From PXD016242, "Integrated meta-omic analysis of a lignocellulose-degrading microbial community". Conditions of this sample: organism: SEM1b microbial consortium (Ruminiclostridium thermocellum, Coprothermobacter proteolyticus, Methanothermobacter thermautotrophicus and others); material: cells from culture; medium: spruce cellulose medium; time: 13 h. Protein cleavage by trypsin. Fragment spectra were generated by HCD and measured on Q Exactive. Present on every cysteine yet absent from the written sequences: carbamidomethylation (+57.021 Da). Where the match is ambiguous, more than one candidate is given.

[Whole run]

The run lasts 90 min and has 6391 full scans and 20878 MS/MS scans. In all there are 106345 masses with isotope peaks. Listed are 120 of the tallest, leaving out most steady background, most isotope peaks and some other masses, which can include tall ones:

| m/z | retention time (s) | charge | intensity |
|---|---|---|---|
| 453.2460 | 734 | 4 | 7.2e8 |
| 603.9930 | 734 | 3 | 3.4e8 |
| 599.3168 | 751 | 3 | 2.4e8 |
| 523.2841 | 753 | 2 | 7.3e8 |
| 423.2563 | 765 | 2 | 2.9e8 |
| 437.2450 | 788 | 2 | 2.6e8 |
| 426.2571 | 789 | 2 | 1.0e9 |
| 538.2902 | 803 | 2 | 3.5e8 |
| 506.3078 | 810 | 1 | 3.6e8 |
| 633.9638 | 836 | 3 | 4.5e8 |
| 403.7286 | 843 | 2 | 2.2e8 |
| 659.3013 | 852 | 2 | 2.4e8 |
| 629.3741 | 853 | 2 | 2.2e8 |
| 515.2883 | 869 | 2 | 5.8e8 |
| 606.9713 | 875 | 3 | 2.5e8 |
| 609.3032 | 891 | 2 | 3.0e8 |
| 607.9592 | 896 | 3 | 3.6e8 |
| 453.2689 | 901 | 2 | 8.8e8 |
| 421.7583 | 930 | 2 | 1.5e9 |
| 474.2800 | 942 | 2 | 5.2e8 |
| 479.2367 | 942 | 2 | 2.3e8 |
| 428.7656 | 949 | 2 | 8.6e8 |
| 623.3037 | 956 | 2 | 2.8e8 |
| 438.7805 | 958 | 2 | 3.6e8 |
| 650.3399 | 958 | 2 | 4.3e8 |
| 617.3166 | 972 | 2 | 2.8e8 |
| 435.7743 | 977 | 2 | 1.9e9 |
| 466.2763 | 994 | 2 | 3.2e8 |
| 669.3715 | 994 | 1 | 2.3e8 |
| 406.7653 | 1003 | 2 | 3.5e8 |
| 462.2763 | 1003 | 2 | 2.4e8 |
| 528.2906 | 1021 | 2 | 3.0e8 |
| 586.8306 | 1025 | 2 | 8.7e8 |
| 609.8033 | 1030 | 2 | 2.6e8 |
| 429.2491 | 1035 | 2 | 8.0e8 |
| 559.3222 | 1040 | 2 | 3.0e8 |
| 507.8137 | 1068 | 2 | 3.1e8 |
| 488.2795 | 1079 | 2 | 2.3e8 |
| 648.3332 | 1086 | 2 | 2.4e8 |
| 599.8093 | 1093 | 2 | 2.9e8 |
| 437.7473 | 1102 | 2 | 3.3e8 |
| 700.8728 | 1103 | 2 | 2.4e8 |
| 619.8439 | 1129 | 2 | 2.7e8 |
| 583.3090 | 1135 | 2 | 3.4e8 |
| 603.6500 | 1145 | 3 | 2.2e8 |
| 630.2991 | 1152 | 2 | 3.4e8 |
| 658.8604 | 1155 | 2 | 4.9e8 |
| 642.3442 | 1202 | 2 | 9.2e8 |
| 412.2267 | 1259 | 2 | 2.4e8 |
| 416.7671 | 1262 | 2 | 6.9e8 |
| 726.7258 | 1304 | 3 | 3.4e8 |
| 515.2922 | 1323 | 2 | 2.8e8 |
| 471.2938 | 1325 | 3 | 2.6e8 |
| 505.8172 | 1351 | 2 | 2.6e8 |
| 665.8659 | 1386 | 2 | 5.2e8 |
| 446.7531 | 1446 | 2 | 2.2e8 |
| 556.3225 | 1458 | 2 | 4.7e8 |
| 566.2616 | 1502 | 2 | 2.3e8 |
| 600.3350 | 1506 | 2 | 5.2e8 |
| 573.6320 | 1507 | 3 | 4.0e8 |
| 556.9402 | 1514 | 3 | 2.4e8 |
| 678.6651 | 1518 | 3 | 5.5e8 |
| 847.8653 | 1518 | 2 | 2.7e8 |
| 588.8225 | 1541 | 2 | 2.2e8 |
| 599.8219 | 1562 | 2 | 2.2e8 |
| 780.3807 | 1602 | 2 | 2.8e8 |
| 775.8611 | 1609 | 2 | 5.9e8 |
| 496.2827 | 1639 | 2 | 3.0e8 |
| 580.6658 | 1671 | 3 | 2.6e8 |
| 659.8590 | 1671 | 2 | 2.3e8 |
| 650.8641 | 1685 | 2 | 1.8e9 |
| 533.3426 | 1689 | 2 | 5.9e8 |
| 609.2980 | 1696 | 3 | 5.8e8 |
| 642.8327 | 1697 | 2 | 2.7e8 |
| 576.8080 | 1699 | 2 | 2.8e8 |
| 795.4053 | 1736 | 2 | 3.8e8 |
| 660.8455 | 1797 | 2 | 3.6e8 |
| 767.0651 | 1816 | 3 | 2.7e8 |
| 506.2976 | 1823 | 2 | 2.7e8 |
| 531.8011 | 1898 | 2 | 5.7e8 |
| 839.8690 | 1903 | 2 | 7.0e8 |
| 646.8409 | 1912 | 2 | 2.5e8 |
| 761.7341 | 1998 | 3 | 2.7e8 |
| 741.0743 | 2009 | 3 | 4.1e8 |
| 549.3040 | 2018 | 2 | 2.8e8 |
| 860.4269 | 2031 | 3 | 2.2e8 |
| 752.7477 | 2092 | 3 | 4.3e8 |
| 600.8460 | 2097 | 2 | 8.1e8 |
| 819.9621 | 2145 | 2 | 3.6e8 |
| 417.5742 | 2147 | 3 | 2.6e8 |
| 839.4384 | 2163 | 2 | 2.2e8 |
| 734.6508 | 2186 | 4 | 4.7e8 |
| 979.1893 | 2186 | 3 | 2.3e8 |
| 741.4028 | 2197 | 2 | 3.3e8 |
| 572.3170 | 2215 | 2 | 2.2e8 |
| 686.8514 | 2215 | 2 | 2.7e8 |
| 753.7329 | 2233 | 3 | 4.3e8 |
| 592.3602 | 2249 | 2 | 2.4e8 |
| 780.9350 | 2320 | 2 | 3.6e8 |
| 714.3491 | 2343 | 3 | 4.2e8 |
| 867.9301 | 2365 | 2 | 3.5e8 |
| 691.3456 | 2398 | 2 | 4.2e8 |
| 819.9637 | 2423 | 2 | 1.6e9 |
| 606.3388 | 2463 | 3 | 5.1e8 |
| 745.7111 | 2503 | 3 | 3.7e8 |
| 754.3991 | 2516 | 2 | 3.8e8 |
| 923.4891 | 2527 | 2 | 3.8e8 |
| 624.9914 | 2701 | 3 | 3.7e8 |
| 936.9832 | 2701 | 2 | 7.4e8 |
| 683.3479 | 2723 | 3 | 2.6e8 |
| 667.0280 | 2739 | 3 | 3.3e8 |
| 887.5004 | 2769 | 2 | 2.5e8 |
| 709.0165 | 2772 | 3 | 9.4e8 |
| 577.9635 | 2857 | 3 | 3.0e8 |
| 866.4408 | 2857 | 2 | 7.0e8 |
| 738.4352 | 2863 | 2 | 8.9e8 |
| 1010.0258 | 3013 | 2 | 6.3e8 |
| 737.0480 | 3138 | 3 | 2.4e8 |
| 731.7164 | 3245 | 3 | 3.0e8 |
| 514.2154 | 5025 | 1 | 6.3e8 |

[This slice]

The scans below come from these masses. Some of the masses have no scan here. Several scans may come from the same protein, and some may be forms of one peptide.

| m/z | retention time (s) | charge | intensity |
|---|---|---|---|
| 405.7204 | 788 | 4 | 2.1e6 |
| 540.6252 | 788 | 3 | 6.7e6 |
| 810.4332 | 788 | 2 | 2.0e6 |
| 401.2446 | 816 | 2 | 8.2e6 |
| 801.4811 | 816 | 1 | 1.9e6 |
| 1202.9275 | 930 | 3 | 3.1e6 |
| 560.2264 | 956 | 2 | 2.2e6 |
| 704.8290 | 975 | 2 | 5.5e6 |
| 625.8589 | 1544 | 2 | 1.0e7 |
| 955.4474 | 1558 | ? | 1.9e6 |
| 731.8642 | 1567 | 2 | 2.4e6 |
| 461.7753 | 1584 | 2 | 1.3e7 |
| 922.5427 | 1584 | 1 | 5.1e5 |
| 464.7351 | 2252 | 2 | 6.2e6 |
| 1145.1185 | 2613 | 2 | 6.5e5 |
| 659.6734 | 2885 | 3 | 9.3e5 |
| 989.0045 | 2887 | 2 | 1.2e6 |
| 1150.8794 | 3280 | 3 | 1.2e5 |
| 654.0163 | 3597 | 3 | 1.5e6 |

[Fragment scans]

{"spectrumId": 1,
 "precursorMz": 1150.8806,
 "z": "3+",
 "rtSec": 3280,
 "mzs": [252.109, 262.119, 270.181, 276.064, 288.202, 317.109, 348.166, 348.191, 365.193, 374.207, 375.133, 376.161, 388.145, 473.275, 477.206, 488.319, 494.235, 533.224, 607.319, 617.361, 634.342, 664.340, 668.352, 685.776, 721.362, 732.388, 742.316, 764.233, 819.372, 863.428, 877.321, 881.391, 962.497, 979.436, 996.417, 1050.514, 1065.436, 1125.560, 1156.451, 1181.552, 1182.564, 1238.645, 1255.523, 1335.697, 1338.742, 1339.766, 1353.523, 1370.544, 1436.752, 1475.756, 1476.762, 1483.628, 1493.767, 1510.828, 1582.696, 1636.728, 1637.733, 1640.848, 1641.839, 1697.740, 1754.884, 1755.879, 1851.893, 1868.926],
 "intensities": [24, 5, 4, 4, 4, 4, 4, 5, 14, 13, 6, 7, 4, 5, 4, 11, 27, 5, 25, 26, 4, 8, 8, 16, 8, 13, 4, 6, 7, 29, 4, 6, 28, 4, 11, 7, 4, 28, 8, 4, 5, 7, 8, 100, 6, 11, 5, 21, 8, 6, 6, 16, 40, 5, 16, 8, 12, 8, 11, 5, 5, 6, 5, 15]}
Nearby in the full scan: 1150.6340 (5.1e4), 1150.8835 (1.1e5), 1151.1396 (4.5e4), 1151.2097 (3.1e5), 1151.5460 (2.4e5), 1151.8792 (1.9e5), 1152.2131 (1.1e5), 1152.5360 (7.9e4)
Fragment assignments: y11 at 1335.697; y13 at 1493.767; y7 at 863.428; y9 at 1125.560; y8 at 962.497; b4 at 494.235; y5 at 617.361; b5 at 607.319; b2 at 252.109; b12 at 1370.544; b12²⁺ at 685.776; b14 at 1582.696; b13 at 1483.628; y16 at 1868.926; b3 at 365.193; y6 at 732.388; int(PLY) at 374.207; y14 13C at 1641.839; b9 at 996.417; y4 at 488.319; y12 at 1436.752; b6 at 664.340; y14 at 1640.848; y11²⁺ at 668.352; b10 at 1156.451; b11 at 1255.523; b7 at 721.362; y10 at 1238.645; int(NNF) at 376.161; int(DCV) at 375.133; y15 13C at 1755.879; b8 at 881.391; y13-H2O 13C at 1476.762; y13-H2O at 1475.756; y16-NH3 at 1851.893; int(PLYV) at 473.275; y15 at 1754.884; int(NF) at 262.119; b12-NH3 at 1353.523; b4-NH3 at 477.206; int(CD) at 276.064; b17²⁺ at 979.436; b13²⁺ at 742.316; b3-NH3 at 348.166; y2 at 288.202
Top hit: NHLEIGGCDCVDLVNNFGTPLYVMDESLIR (99%)
From: Diaminopimelate decarboxylase (lysA, A3DD89, Acetivibrio thermocellus)

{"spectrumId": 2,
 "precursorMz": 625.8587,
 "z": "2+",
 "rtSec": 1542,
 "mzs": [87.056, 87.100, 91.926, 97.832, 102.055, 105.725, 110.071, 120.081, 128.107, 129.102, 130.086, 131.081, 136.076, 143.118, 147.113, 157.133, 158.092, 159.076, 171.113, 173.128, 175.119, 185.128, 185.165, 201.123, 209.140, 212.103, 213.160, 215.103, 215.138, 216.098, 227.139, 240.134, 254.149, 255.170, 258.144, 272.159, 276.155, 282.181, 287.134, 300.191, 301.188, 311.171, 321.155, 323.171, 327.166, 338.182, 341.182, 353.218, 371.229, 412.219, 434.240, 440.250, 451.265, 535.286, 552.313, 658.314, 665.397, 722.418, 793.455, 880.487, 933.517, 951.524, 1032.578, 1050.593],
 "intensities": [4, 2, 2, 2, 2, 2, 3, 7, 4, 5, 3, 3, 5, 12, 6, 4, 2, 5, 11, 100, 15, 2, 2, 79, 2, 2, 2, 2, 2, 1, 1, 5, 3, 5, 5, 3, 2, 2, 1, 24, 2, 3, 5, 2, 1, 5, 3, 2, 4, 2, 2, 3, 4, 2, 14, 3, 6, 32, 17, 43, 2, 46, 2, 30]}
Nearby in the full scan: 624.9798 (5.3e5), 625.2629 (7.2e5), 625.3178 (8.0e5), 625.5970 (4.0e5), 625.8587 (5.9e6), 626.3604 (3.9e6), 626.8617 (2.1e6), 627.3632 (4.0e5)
Fragment assignments: a2 at 173.128; b2 at 201.123; y9 at 951.524; y8 at 880.487; y6 at 722.418; y10 at 1050.593; b3 at 300.191; y7 at 793.455; y1 at 175.119; y4 at 552.313; int(VA-CO) at 143.118; int(VA) at 171.113; y5 at 665.397; int(VAS) at 258.144; immonium Y at 136.076; int(VAS-H2O) at 240.134; int(AS) at 159.076; y2 at 338.182; y2-NH3 at 321.155; y3 at 451.265; b4 at 371.229; int(GIT-H2O) at 254.149; int(GIT) at 272.159; b5-H2O at 440.250; int(AS-CO) at 131.081; y9-H2O at 933.517; int(IV-CO) at 185.165; b3-H2O at 282.181; y10-H2O at 1032.578; y1-NH3 at 158.092; int(IV) at 213.160; b4-H2O at 353.218; y3-NH3 at 434.240; int(IT) at 215.138; y4-NH3 at 535.286; int(ASAG) at 287.134; int(SAG) at 216.098
Top hit: SIVASAGITLYR (99%)
From: Diaminopimelate decarboxylase (lysA, A3DD89, Acetivibrio thermocellus)

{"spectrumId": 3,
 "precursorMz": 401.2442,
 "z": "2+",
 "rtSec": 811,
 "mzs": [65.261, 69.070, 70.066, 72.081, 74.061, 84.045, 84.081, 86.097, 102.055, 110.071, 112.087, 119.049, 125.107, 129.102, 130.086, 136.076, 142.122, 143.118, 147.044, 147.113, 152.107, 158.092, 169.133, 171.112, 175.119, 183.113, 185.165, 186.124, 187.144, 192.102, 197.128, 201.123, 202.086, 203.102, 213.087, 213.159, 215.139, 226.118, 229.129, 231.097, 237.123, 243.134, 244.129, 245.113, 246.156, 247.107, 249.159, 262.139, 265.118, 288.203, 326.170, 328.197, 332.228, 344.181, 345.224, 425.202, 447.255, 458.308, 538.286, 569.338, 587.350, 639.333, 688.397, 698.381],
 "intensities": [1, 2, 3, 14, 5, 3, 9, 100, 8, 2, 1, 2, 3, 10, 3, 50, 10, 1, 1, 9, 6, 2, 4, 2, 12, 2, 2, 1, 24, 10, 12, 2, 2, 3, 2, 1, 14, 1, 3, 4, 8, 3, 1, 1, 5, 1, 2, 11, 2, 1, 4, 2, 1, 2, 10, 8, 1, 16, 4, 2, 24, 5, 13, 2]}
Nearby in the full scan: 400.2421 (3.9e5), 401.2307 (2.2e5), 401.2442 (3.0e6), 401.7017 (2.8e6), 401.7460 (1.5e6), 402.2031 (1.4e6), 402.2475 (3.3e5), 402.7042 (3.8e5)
Fragment assignments: immonium L/I at 86.097; a2 at 187.144; y5 at 587.350; y4 at 458.308; b2 at 215.139; immonium V at 72.081; y6 at 688.397; y1 at 175.119; b2-H2O at 197.128; y3 at 345.224; immonium E at 102.055; immonium T at 74.061; int(TE) at 231.097; b3-H2O at 326.170; immonium E-H2O at 84.045; int(TE-CO) at 203.102; int(EI) at 243.134; y3-NH3 at 328.197; y5-H2O at 569.338; b3 at 344.181; y1-NH3 at 158.092; int(AV) at 171.112; int(TE-H2O) at 213.087; immonium R-NH3 at 112.087; int(AV-CO) at 143.118
Top hit: LTEIAVR (95%)
From: Haloacid dehalogenase (DNK57_03735, A0A842YMV1, Methanothermobacter thermautotrophicus)

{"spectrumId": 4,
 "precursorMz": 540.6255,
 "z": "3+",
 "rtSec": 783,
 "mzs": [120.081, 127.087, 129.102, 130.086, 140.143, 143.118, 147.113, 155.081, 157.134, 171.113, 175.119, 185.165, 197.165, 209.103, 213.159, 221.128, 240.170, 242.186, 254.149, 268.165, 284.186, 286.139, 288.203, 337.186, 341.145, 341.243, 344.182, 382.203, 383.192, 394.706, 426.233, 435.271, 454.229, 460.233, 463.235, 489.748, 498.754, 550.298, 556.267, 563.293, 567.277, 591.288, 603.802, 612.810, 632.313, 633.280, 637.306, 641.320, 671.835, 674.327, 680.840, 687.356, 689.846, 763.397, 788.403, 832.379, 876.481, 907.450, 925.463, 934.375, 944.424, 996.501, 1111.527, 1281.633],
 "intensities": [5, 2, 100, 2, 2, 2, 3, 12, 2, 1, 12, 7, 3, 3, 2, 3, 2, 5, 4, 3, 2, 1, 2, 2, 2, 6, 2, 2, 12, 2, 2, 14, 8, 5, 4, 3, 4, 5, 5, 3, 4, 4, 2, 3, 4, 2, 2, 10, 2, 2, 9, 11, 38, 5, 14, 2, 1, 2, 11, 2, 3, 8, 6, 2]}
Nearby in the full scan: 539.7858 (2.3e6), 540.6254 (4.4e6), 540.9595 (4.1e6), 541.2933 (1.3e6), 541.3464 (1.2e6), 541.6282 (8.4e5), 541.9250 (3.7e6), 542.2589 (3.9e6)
Fragment assignments: y12²⁺ at 689.846; y3 at 435.271; y6 at 788.403; int(PG) at 155.081; int(PGID) at 383.192; y1 at 175.119; y7 at 925.463; y5 at 687.356; y11²⁺ at 641.320; y12-H2O²⁺ at 680.840; y8 at 996.501; y7-H2O²⁺ at 454.229; y9 at 1111.527; y9²⁺ at 556.267; b2 at 242.186; y12³⁺ at 460.233; immonium F at 120.081; y4 at 550.298; y8²⁺ at 498.754; int(PGIDAH) at 591.288; y11-H2O²⁺ at 632.313; y7²⁺ at 463.235; int(PGI) at 268.165; int(AH) at 209.103; y8-H2O²⁺ at 489.748; y10²⁺ at 612.810; int(PG-CO) at 127.087; y5²⁺ at 344.182; y11 at 1281.633; y10-H2O²⁺ at 603.802; y2 at 288.203; y7-H2O at 907.450; y6²⁺ at 394.706; int(GI-CO) at 143.118; int(GI) at 171.113; int(GID) at 286.139
Top hit: IKPGIDAHTHDFIR (99%)
From: Diaminopimelate decarboxylase (lysA, A3DD89, Acetivibrio thermocellus)

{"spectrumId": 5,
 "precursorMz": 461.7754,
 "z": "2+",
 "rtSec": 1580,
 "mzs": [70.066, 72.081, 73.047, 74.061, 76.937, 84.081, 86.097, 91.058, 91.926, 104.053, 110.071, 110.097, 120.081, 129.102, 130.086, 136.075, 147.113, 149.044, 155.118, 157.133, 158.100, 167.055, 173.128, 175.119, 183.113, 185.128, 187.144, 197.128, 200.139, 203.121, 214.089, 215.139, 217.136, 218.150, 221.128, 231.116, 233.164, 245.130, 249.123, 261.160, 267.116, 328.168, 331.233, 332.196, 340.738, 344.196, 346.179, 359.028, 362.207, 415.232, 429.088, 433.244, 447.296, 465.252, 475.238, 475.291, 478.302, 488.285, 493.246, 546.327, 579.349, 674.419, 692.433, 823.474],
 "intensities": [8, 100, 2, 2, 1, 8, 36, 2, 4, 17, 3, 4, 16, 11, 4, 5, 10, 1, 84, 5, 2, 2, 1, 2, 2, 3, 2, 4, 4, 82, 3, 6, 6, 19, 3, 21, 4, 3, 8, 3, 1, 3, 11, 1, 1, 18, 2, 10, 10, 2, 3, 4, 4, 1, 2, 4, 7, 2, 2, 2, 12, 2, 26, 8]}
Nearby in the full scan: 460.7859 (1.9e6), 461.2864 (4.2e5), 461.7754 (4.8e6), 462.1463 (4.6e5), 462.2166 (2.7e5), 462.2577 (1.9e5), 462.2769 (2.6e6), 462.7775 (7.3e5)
Fragment assignments: immonium V at 72.081; a2 at 203.121; immonium L/I at 86.097; y6 at 692.433; b2 at 231.116; y2 at 218.150; b3 at 344.196; immonium M at 104.053; immonium F at 120.081; y5 at 579.349; y1-H2O at 129.102; y3 at 331.233; y1 at 147.113; int(LTF) at 362.207; y7 at 823.474; immonium K-NH3 at 84.081; int(TF) at 249.123; y4 at 478.302; int(LT) at 215.139; int(ML-CO) at 217.136; int(IA-CO) at 157.133; y1-NH3 at 130.086; int(FI-CO) at 233.164; int(TFIA) at 433.244; int(LT-H2O) at 197.128; int(LTFI) at 475.291; y2-H2O at 200.139; int(IA) at 185.128; int(TF-CO) at 221.128; int(FI) at 261.160; int(MLT-H2O) at 328.168; int(ML) at 245.130; immonium T at 74.061; int(MLT) at 346.179; int(MLTF) at 493.246; y6-H2O at 674.419; int(LT-CO) at 187.144; int(FIA) at 332.196
Top hit: VMLTFIAK (99%)
From: Diaminopimelate decarboxylase (lysA, A3DD89, Acetivibrio thermocellus)

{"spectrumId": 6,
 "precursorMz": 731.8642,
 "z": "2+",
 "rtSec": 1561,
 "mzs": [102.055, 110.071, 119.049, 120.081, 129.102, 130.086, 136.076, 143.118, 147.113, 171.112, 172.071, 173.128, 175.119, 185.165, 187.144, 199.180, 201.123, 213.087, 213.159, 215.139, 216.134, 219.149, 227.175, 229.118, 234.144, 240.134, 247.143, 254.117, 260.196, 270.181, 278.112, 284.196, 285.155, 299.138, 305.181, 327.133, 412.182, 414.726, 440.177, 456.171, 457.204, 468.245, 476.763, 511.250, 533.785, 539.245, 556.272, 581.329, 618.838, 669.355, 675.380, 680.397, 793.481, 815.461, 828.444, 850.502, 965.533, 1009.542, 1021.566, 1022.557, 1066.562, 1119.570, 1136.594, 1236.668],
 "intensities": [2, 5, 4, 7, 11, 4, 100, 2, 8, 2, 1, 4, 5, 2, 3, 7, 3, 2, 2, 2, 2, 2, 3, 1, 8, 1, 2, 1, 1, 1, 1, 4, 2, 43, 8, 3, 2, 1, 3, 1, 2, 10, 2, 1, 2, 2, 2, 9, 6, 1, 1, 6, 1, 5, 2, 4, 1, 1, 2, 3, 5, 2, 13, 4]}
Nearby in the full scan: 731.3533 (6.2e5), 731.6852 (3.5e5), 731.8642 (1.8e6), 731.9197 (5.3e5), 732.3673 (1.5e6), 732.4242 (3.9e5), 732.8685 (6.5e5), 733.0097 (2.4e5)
Fragment assignments: immonium Y at 136.076; a2 at 299.138; y11 at 1136.594; y1-H2O at 129.102; y4 at 468.245; y5 at 581.329; y1 at 147.113; y2 at 234.144; y3 at 305.181; y6 at 680.397; y1-NH3 at 130.086; y8 at 850.502; b2 at 327.133; y10 at 1022.557; y11-NH3 at 1119.570; y2-H2O at 216.134; int(LV) at 213.159; int(GL) at 171.112; int(LV-CO) at 185.165; int(GL-CO) at 143.118; int(NG) at 172.071; y9 at 965.533; int(GLV) at 270.181; y7 at 793.481; int(YN) at 278.112
Top hit: YYNGN[+0.9840]GLVLYASK (90%); else YYN[+0.9840]GNGLVLYASK (10%)
From: Diaminopimelate decarboxylase (lysA, A3DD89, Acetivibrio thermocellus)

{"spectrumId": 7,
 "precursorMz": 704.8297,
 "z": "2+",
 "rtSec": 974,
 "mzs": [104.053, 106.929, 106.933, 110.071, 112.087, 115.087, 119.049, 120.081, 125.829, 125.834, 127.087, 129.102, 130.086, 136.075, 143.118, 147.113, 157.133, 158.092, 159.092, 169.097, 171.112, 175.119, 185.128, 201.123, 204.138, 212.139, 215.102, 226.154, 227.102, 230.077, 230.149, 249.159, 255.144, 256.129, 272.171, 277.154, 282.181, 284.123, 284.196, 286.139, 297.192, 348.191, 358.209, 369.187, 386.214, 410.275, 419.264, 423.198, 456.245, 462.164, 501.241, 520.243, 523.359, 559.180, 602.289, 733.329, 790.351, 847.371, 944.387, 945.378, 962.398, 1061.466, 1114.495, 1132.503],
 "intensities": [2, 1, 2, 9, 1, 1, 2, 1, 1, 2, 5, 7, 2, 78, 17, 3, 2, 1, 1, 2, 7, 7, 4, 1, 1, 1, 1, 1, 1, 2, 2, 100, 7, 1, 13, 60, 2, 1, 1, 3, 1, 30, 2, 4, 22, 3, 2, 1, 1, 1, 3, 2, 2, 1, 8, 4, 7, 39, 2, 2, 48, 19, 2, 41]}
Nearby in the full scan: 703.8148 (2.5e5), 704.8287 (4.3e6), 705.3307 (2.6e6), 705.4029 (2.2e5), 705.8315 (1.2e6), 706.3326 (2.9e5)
Fragment assignments: a2 at 249.159; immonium Y at 136.075; b2 at 277.154; y9 at 962.398; y11 at 1132.503; y8 at 847.371; b3 at 348.191; y3 at 386.214; y10 at 1061.466; int(AV-CO) at 143.118; y2 at 272.171; y5 at 602.289; y1 at 175.119; y2-NH3 at 255.144; int(AV) at 171.112; y7 at 790.351; int(IA) at 185.128; y3-NH3 at 369.187; y6 at 733.329; int(AVD) at 286.139; y4 at 501.241; y9-H2O at 944.387; int(DN) at 230.077; int(IA-CO) at 157.133; y11-H2O at 1114.495; immonium M at 104.053; y9-NH3 at 945.378; immonium R-NH3 at 112.087; int(VD) at 215.102; y1-NH3 at 158.092; int(IAV) at 284.196; int(MTDN) at 462.164
Top hit: YIAVDGGMTDNPR (99%)
From: Diaminopimelate decarboxylase (lysA, A3DD89, Acetivibrio thermocellus)

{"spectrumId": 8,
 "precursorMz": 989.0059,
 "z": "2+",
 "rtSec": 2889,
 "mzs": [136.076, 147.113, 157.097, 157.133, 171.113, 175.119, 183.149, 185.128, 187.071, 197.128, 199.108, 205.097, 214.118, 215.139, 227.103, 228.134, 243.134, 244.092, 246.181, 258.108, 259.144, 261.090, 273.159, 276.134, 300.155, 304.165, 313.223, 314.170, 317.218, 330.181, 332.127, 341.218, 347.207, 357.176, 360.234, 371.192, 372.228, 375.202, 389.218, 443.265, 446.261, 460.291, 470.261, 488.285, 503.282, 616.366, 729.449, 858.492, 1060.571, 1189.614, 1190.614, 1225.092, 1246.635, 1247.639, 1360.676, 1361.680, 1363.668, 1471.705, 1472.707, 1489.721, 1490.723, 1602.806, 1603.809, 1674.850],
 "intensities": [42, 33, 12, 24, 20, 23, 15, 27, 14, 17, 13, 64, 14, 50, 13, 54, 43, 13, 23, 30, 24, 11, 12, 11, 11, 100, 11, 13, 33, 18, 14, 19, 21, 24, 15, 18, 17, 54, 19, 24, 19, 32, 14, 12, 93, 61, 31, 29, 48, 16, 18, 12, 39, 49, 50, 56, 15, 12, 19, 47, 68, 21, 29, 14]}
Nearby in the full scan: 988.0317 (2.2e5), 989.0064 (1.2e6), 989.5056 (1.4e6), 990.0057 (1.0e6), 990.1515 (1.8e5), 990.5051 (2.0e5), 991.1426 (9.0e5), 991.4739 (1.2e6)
Fragment assignments: b3 at 304.165; y5 at 503.282; y14 13C at 1490.723; b2 at 205.097; y6 at 616.366; y13 13C at 1361.680; int(GVA) at 228.134; b4 at 375.202; int(LE-CO) at 215.139; y13 at 1360.676; y12 13C at 1247.639; y10 at 1060.571; y14 at 1489.721; int(LE) at 243.134; y12 at 1246.635; y1 at 147.113; y3 at 317.218; a5 at 460.291; y7 at 729.449; int(GEA) at 258.108; y15 13C at 1603.809; y8 at 858.492; int(AL) at 185.128; int(LEN) at 357.176; int(AL-CO) at 157.133; y2 at 246.181; a4 at 347.207; y15 at 1602.806; int(VA) at 171.113; y4 at 446.261; int(GVAL) at 341.218; y14-H2O 13C at 1472.707; int(IGEA) at 371.192; y11 13C at 1190.614; y11 at 1189.614; int(GE) at 187.071; int(EAM) at 332.127; int(EN) at 244.092; int(ALE) at 314.170; y14-H2O at 1471.705; b5 at 488.285; int(GV) at 157.097; int(ME) at 261.090; int(IGE) at 300.155
Top hit: FGVALENGEAMEIIGEAVK (99%)
From: Diaminopimelate decarboxylase (lysA, A3DD89, Acetivibrio thermocellus)

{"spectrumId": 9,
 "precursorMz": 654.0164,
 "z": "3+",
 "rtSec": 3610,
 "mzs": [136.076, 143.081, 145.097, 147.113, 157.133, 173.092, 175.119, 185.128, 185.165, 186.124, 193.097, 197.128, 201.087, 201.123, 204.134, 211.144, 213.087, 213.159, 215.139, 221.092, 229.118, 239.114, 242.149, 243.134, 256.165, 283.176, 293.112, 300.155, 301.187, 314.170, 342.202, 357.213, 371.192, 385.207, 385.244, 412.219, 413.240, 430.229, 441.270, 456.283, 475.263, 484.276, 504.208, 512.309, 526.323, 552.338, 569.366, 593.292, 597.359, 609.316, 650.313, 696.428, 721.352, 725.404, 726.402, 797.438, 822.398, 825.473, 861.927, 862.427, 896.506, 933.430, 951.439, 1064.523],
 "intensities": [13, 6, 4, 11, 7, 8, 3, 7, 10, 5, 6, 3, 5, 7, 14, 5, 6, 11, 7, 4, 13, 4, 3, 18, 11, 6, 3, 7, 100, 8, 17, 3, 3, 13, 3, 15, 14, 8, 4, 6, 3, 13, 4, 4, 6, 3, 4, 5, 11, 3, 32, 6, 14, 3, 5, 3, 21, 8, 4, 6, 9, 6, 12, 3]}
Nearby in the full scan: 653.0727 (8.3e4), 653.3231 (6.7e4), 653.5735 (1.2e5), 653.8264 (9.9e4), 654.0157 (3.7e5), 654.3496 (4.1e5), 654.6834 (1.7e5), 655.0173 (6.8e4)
Fragment assignments: -
Top hit: none found

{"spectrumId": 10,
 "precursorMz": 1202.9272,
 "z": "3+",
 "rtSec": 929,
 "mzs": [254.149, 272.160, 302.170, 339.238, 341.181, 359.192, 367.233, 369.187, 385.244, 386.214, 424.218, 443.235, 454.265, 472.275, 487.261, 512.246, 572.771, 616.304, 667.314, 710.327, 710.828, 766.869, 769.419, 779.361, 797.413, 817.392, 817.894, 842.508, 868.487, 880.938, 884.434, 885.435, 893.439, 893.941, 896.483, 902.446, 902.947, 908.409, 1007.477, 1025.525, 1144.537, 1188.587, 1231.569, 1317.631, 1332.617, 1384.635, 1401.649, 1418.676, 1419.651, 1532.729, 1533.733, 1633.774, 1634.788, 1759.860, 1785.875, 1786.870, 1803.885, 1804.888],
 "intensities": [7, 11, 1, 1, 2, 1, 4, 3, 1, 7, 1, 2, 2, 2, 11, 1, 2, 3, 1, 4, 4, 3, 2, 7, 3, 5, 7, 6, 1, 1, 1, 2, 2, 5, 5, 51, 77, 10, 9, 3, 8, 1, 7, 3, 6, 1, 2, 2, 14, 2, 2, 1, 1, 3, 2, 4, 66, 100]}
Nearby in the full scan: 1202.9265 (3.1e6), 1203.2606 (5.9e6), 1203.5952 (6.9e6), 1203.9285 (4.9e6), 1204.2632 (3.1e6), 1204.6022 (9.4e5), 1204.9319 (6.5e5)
Fragment assignments: -
Top hit: unidentified

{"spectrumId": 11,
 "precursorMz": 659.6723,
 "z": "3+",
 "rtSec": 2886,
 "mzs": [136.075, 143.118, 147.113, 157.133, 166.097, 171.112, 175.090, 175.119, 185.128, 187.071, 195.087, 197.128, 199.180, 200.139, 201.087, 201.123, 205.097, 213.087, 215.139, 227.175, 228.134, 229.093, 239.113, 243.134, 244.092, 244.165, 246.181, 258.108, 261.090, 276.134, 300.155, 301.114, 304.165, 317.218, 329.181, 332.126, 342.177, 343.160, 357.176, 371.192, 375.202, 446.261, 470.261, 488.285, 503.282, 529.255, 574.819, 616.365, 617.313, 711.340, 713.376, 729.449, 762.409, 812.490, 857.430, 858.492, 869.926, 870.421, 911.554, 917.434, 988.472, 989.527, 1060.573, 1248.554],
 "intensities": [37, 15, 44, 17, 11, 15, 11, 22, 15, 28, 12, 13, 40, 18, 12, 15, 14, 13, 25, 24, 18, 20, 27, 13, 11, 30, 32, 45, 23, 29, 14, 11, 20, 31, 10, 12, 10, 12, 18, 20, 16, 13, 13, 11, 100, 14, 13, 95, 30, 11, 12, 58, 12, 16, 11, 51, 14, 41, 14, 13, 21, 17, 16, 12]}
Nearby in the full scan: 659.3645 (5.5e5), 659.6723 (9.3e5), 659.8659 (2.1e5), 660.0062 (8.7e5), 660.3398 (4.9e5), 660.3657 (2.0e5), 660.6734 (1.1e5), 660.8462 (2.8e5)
The same neutral mass as scan 8, at another charge and at about the same time. Recurring here: scan 8's y2, y3, y4, y5, y6, y7, y8 and y10.
Fragment assignments: y5 at 503.282; y6 at 616.365; y7 at 729.449; y8 at 858.492; int(GEA) at 258.108; y1 at 147.113; y2 at 246.181; y3 at 317.218; b10 at 988.472; b3 at 304.165; int(IGEA) at 371.192; int(GVA) at 228.134; int(LEN) at 357.176; y9 at 989.527; y10 at 1060.573; b4 at 375.202; b2 at 205.097; int(IGE) at 300.155; b9 at 917.434; y4 at 446.261; b12 at 1248.554; int(EAM) at 332.126; b5 at 488.285; int(ENG) at 301.114
Top hit: FGVALENGEAMEIIGEAVK (99%)
From: Diaminopimelate decarboxylase (lysA, A3DD89, Acetivibrio thermocellus)

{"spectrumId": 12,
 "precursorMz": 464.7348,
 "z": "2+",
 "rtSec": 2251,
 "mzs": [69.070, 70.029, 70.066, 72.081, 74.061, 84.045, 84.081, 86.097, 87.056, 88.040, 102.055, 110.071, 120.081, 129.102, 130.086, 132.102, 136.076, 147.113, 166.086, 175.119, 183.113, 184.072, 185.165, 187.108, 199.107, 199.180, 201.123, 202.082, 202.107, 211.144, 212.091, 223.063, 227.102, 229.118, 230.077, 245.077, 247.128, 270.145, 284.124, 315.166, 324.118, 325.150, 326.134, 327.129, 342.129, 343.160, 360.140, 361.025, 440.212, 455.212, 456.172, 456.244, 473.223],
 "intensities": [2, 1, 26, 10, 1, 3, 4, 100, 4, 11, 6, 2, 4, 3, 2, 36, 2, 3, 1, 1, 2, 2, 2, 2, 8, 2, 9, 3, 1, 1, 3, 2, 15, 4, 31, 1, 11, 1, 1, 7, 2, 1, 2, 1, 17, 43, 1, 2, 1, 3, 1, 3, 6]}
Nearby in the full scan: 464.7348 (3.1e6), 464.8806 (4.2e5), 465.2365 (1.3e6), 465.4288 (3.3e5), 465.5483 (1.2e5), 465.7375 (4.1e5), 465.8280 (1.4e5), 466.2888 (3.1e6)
Fragment assignments: immonium L/I at 86.097; b3 at 343.160; y1 at 132.102; b2 at 230.077; immonium P at 70.066; int(PED) at 342.129; int(PE) at 227.102; immonium D at 88.040; y2 at 247.128; int(PE-CO) at 199.107; a3 at 315.166; immonium E at 102.055; y4 at 473.223; a1 at 87.056; y2-H2O at 229.118; y4-H2O at 455.212; a2 at 202.082; b4 at 456.244; immonium E-H2O at 84.045; int(PED-H2O) at 324.118; b3-NH3 at 326.134; int(IP) at 211.144; b3-H2O at 325.150; int(ED) at 245.077
Top hit: NDIIPEDL (98%)
From: Diaminopimelate decarboxylase (lysA, A3DD89, Acetivibrio thermocellus)

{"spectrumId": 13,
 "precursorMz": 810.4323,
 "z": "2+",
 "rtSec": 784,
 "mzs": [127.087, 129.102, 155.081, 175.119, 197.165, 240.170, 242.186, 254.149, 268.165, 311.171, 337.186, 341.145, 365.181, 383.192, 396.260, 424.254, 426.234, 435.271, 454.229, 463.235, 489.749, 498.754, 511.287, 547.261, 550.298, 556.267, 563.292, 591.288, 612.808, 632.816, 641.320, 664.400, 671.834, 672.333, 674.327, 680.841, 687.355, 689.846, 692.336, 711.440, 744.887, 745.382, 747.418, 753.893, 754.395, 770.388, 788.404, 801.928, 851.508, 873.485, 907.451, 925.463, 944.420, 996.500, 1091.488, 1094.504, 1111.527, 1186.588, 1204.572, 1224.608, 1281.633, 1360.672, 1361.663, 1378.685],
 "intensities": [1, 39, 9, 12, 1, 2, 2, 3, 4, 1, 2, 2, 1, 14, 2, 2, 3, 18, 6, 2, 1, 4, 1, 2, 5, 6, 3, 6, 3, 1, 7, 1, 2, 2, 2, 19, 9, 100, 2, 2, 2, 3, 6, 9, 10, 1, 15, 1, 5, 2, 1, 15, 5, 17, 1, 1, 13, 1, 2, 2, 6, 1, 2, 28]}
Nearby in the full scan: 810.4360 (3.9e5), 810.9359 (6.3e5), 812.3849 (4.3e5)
The same neutral mass as scan 4, in a different charge state and at about the same time. Shared peaks include that scan's y8, y8²⁺, y9, y9²⁺, y10²⁺, y11, y11²⁺ and y12²⁺.
Fragment assignments: y12²⁺ at 689.846; y12 at 1378.685; y12-H2O²⁺ at 680.841; y3 at 435.271; y8 at 996.500; y6 at 788.404; y7 at 925.463; int(PGID) at 383.192; y9 at 1111.527; y1 at 175.119; y13²⁺ 13C at 754.395; y13²⁺ at 753.893; y5 at 687.355; int(PG) at 155.081; y11²⁺ at 641.320; int(PGIDAH) at 591.288; y9²⁺ at 556.267; y11 at 1281.633; y7-H2O²⁺ at 454.229; y4 at 550.298; int(PGI) at 268.165; y8²⁺ at 498.754; y10²⁺ at 612.808; y13-NH3²⁺ at 745.382; b2 at 242.186; b4 at 396.260; y12-NH3 at 1361.663; y7²⁺ at 463.235; y9-H2O²⁺ at 547.261; y13-H2O²⁺ at 744.887; y10 at 1224.608; parent-NH3²⁺ at 801.928; int(PG-CO) at 127.087; y7-H2O at 907.451; y12-H2O at 1360.672; y6-H2O at 770.388; y9-NH3 at 1094.504; y8-H2O²⁺ at 489.749
Top hit: IKPGIDAHTHDFIR (90%)
From: Diaminopimelate decarboxylase (lysA, A3DD89, Acetivibrio thermocellus)

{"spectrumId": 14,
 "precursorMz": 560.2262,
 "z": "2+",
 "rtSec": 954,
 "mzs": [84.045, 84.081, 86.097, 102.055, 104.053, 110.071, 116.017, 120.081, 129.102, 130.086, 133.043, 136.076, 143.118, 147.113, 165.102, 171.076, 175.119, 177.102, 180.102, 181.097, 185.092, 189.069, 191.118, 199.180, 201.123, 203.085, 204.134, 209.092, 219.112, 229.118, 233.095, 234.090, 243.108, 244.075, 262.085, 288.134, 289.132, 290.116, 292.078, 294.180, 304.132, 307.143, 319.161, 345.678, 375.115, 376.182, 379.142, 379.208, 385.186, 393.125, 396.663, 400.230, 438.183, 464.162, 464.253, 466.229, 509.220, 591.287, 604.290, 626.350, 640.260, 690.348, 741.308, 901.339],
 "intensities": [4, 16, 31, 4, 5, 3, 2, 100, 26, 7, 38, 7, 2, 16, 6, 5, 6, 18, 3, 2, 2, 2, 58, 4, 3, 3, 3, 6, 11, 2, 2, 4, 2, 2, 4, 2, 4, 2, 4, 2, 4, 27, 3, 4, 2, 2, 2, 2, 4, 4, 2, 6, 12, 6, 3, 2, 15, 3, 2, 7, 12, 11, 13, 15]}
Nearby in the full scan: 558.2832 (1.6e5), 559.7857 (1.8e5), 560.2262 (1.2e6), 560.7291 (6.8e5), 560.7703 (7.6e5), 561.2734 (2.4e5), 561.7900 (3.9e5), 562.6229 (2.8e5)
Fragment assignments: immonium F at 120.081; a2 at 191.118; immonium C(cam) at 133.043; y2 at 307.143; y1-H2O at 129.102; immonium K-NH3 at 84.081; y1 at 147.113; y4 at 509.220; y7 at 901.339; y6 at 741.308; y5 at 640.260; y3 at 438.183; b2 at 219.112; y1-NH3 at 130.086; int(CTMA) at 464.162; immonium M at 104.053; int(TMA) at 304.132; int(CTM) at 393.125; int(CT-CO) at 234.090; int(CT) at 262.085; int(MC) at 292.078; y2-H2O at 289.132; int(MA) at 203.085; int(CTM-H2O) at 375.115; int(CT-H2O) at 244.075; int(TM) at 233.095; b3 at 379.142; y2-NH3 at 290.116
Top hit: AFCTMAMCK (99%)
From: Diaminopimelate decarboxylase (lysA, A3DD89, Acetivibrio thermocellus)

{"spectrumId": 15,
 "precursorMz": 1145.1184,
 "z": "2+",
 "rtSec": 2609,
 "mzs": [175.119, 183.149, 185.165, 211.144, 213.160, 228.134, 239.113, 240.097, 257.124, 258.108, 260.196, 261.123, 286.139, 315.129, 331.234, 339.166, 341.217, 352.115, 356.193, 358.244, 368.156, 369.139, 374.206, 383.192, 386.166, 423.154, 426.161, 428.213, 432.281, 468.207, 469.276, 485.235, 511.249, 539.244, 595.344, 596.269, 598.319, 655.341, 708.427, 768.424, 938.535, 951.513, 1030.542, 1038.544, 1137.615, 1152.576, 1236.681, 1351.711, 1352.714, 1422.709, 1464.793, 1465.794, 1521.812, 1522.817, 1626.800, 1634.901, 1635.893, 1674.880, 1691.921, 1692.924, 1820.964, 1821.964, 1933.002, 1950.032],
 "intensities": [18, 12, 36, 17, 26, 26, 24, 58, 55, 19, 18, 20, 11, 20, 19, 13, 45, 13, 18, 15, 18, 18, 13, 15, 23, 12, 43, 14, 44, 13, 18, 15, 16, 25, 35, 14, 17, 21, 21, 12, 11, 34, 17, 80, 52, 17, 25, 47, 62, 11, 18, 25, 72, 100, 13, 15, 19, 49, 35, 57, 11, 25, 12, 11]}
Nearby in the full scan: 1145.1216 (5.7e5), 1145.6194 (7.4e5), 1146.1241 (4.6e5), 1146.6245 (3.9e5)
Fragment assignments: y15 13C at 1522.817; y10 at 1038.544; y15 at 1521.812; y13 13C at 1352.714; int(QE-H2O) at 240.097; y17 13C at 1692.924; int(QQ) at 257.124; y11 at 1137.615; y17-NH3 at 1674.880; y13 at 1351.711; b3 at 341.217; y4 at 432.281; a2 at 185.165; y5 at 595.344; y17 at 1691.921; y9 at 951.513; int(VQ) at 228.134; b2 at 213.160; y12 at 1236.681; y14 13C at 1465.794; int(QQE) at 386.166; y6 at 708.427; b6 at 655.341; int(QEG) at 315.129; y3 at 331.234; int(QE) at 258.108; y16 13C at 1635.893; b4 at 469.276; y14 at 1464.793; int(VQQ) at 356.193; int(QQE-H2O) at 368.156; y2 at 260.196; b5 at 598.319; int(VQQE) at 485.235; y16 at 1634.901; int(QEGL) at 428.213; b7 at 768.424; b9 at 938.535; y18 at 1820.964; int(GLD) at 286.139
Top hit: IVQQEGLGLDVVSGGELYTAIK (99%)
From: Diaminopimelate decarboxylase (lysA, A3DD89, Acetivibrio thermocellus)

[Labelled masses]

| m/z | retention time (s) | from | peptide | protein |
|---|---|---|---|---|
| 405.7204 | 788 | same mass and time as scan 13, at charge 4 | IKPGIDAHTHDFIR | lysA |
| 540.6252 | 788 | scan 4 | IKPGIDAHTHDFIR | lysA |
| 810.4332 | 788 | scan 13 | IKPGIDAHTHDFIR | lysA |
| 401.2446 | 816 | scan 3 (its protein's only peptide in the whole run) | LTEIAVR | Haloacid dehalogenase (A0A842YMV1) (rests on one peptide) |
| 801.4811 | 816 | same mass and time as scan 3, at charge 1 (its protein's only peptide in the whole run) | LTEIAVR | Haloacid dehalogenase (A0A842YMV1) (rests on one peptide) |
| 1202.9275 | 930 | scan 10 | unknown | - |
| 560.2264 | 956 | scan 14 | AFCTMAMCK | lysA |
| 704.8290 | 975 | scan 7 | YIAVDGGMTDNPR | lysA |
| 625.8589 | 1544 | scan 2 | SIVASAGITLYR | lysA |
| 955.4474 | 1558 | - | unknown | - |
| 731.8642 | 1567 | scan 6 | YYNGN[+0.9840]GLVLYASK (site uncertain) | lysA |
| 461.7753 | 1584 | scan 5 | VMLTFIAK | lysA |
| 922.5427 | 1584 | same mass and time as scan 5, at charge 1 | VMLTFIAK | lysA |
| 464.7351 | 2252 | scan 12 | NDIIPEDL | lysA |
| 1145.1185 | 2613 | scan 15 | IVQQEGLGLDVVSGGELYTAIK | lysA |
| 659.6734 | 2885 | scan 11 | FGVALENGEAMEIIGEAVK | lysA |
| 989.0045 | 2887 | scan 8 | FGVALENGEAMEIIGEAVK | lysA |
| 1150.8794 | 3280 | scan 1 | NHLEIGGCDCVDLVNNFGTPLYVMDESLIR | lysA |
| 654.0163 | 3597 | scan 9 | unknown | - |

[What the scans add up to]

- Scans 1, 2, 4, 5, 6, 7, 8, 11, 12, 13, 14 and 15: 10 peptides of Diaminopimelate decarboxylase (lysA, A3DD89, Acetivibrio thermocellus). These scans cover residues 13-42, 55-98, 157-170, 178-196, 225-232, 295-306, 319-331 and 430-437 of its 437 residues.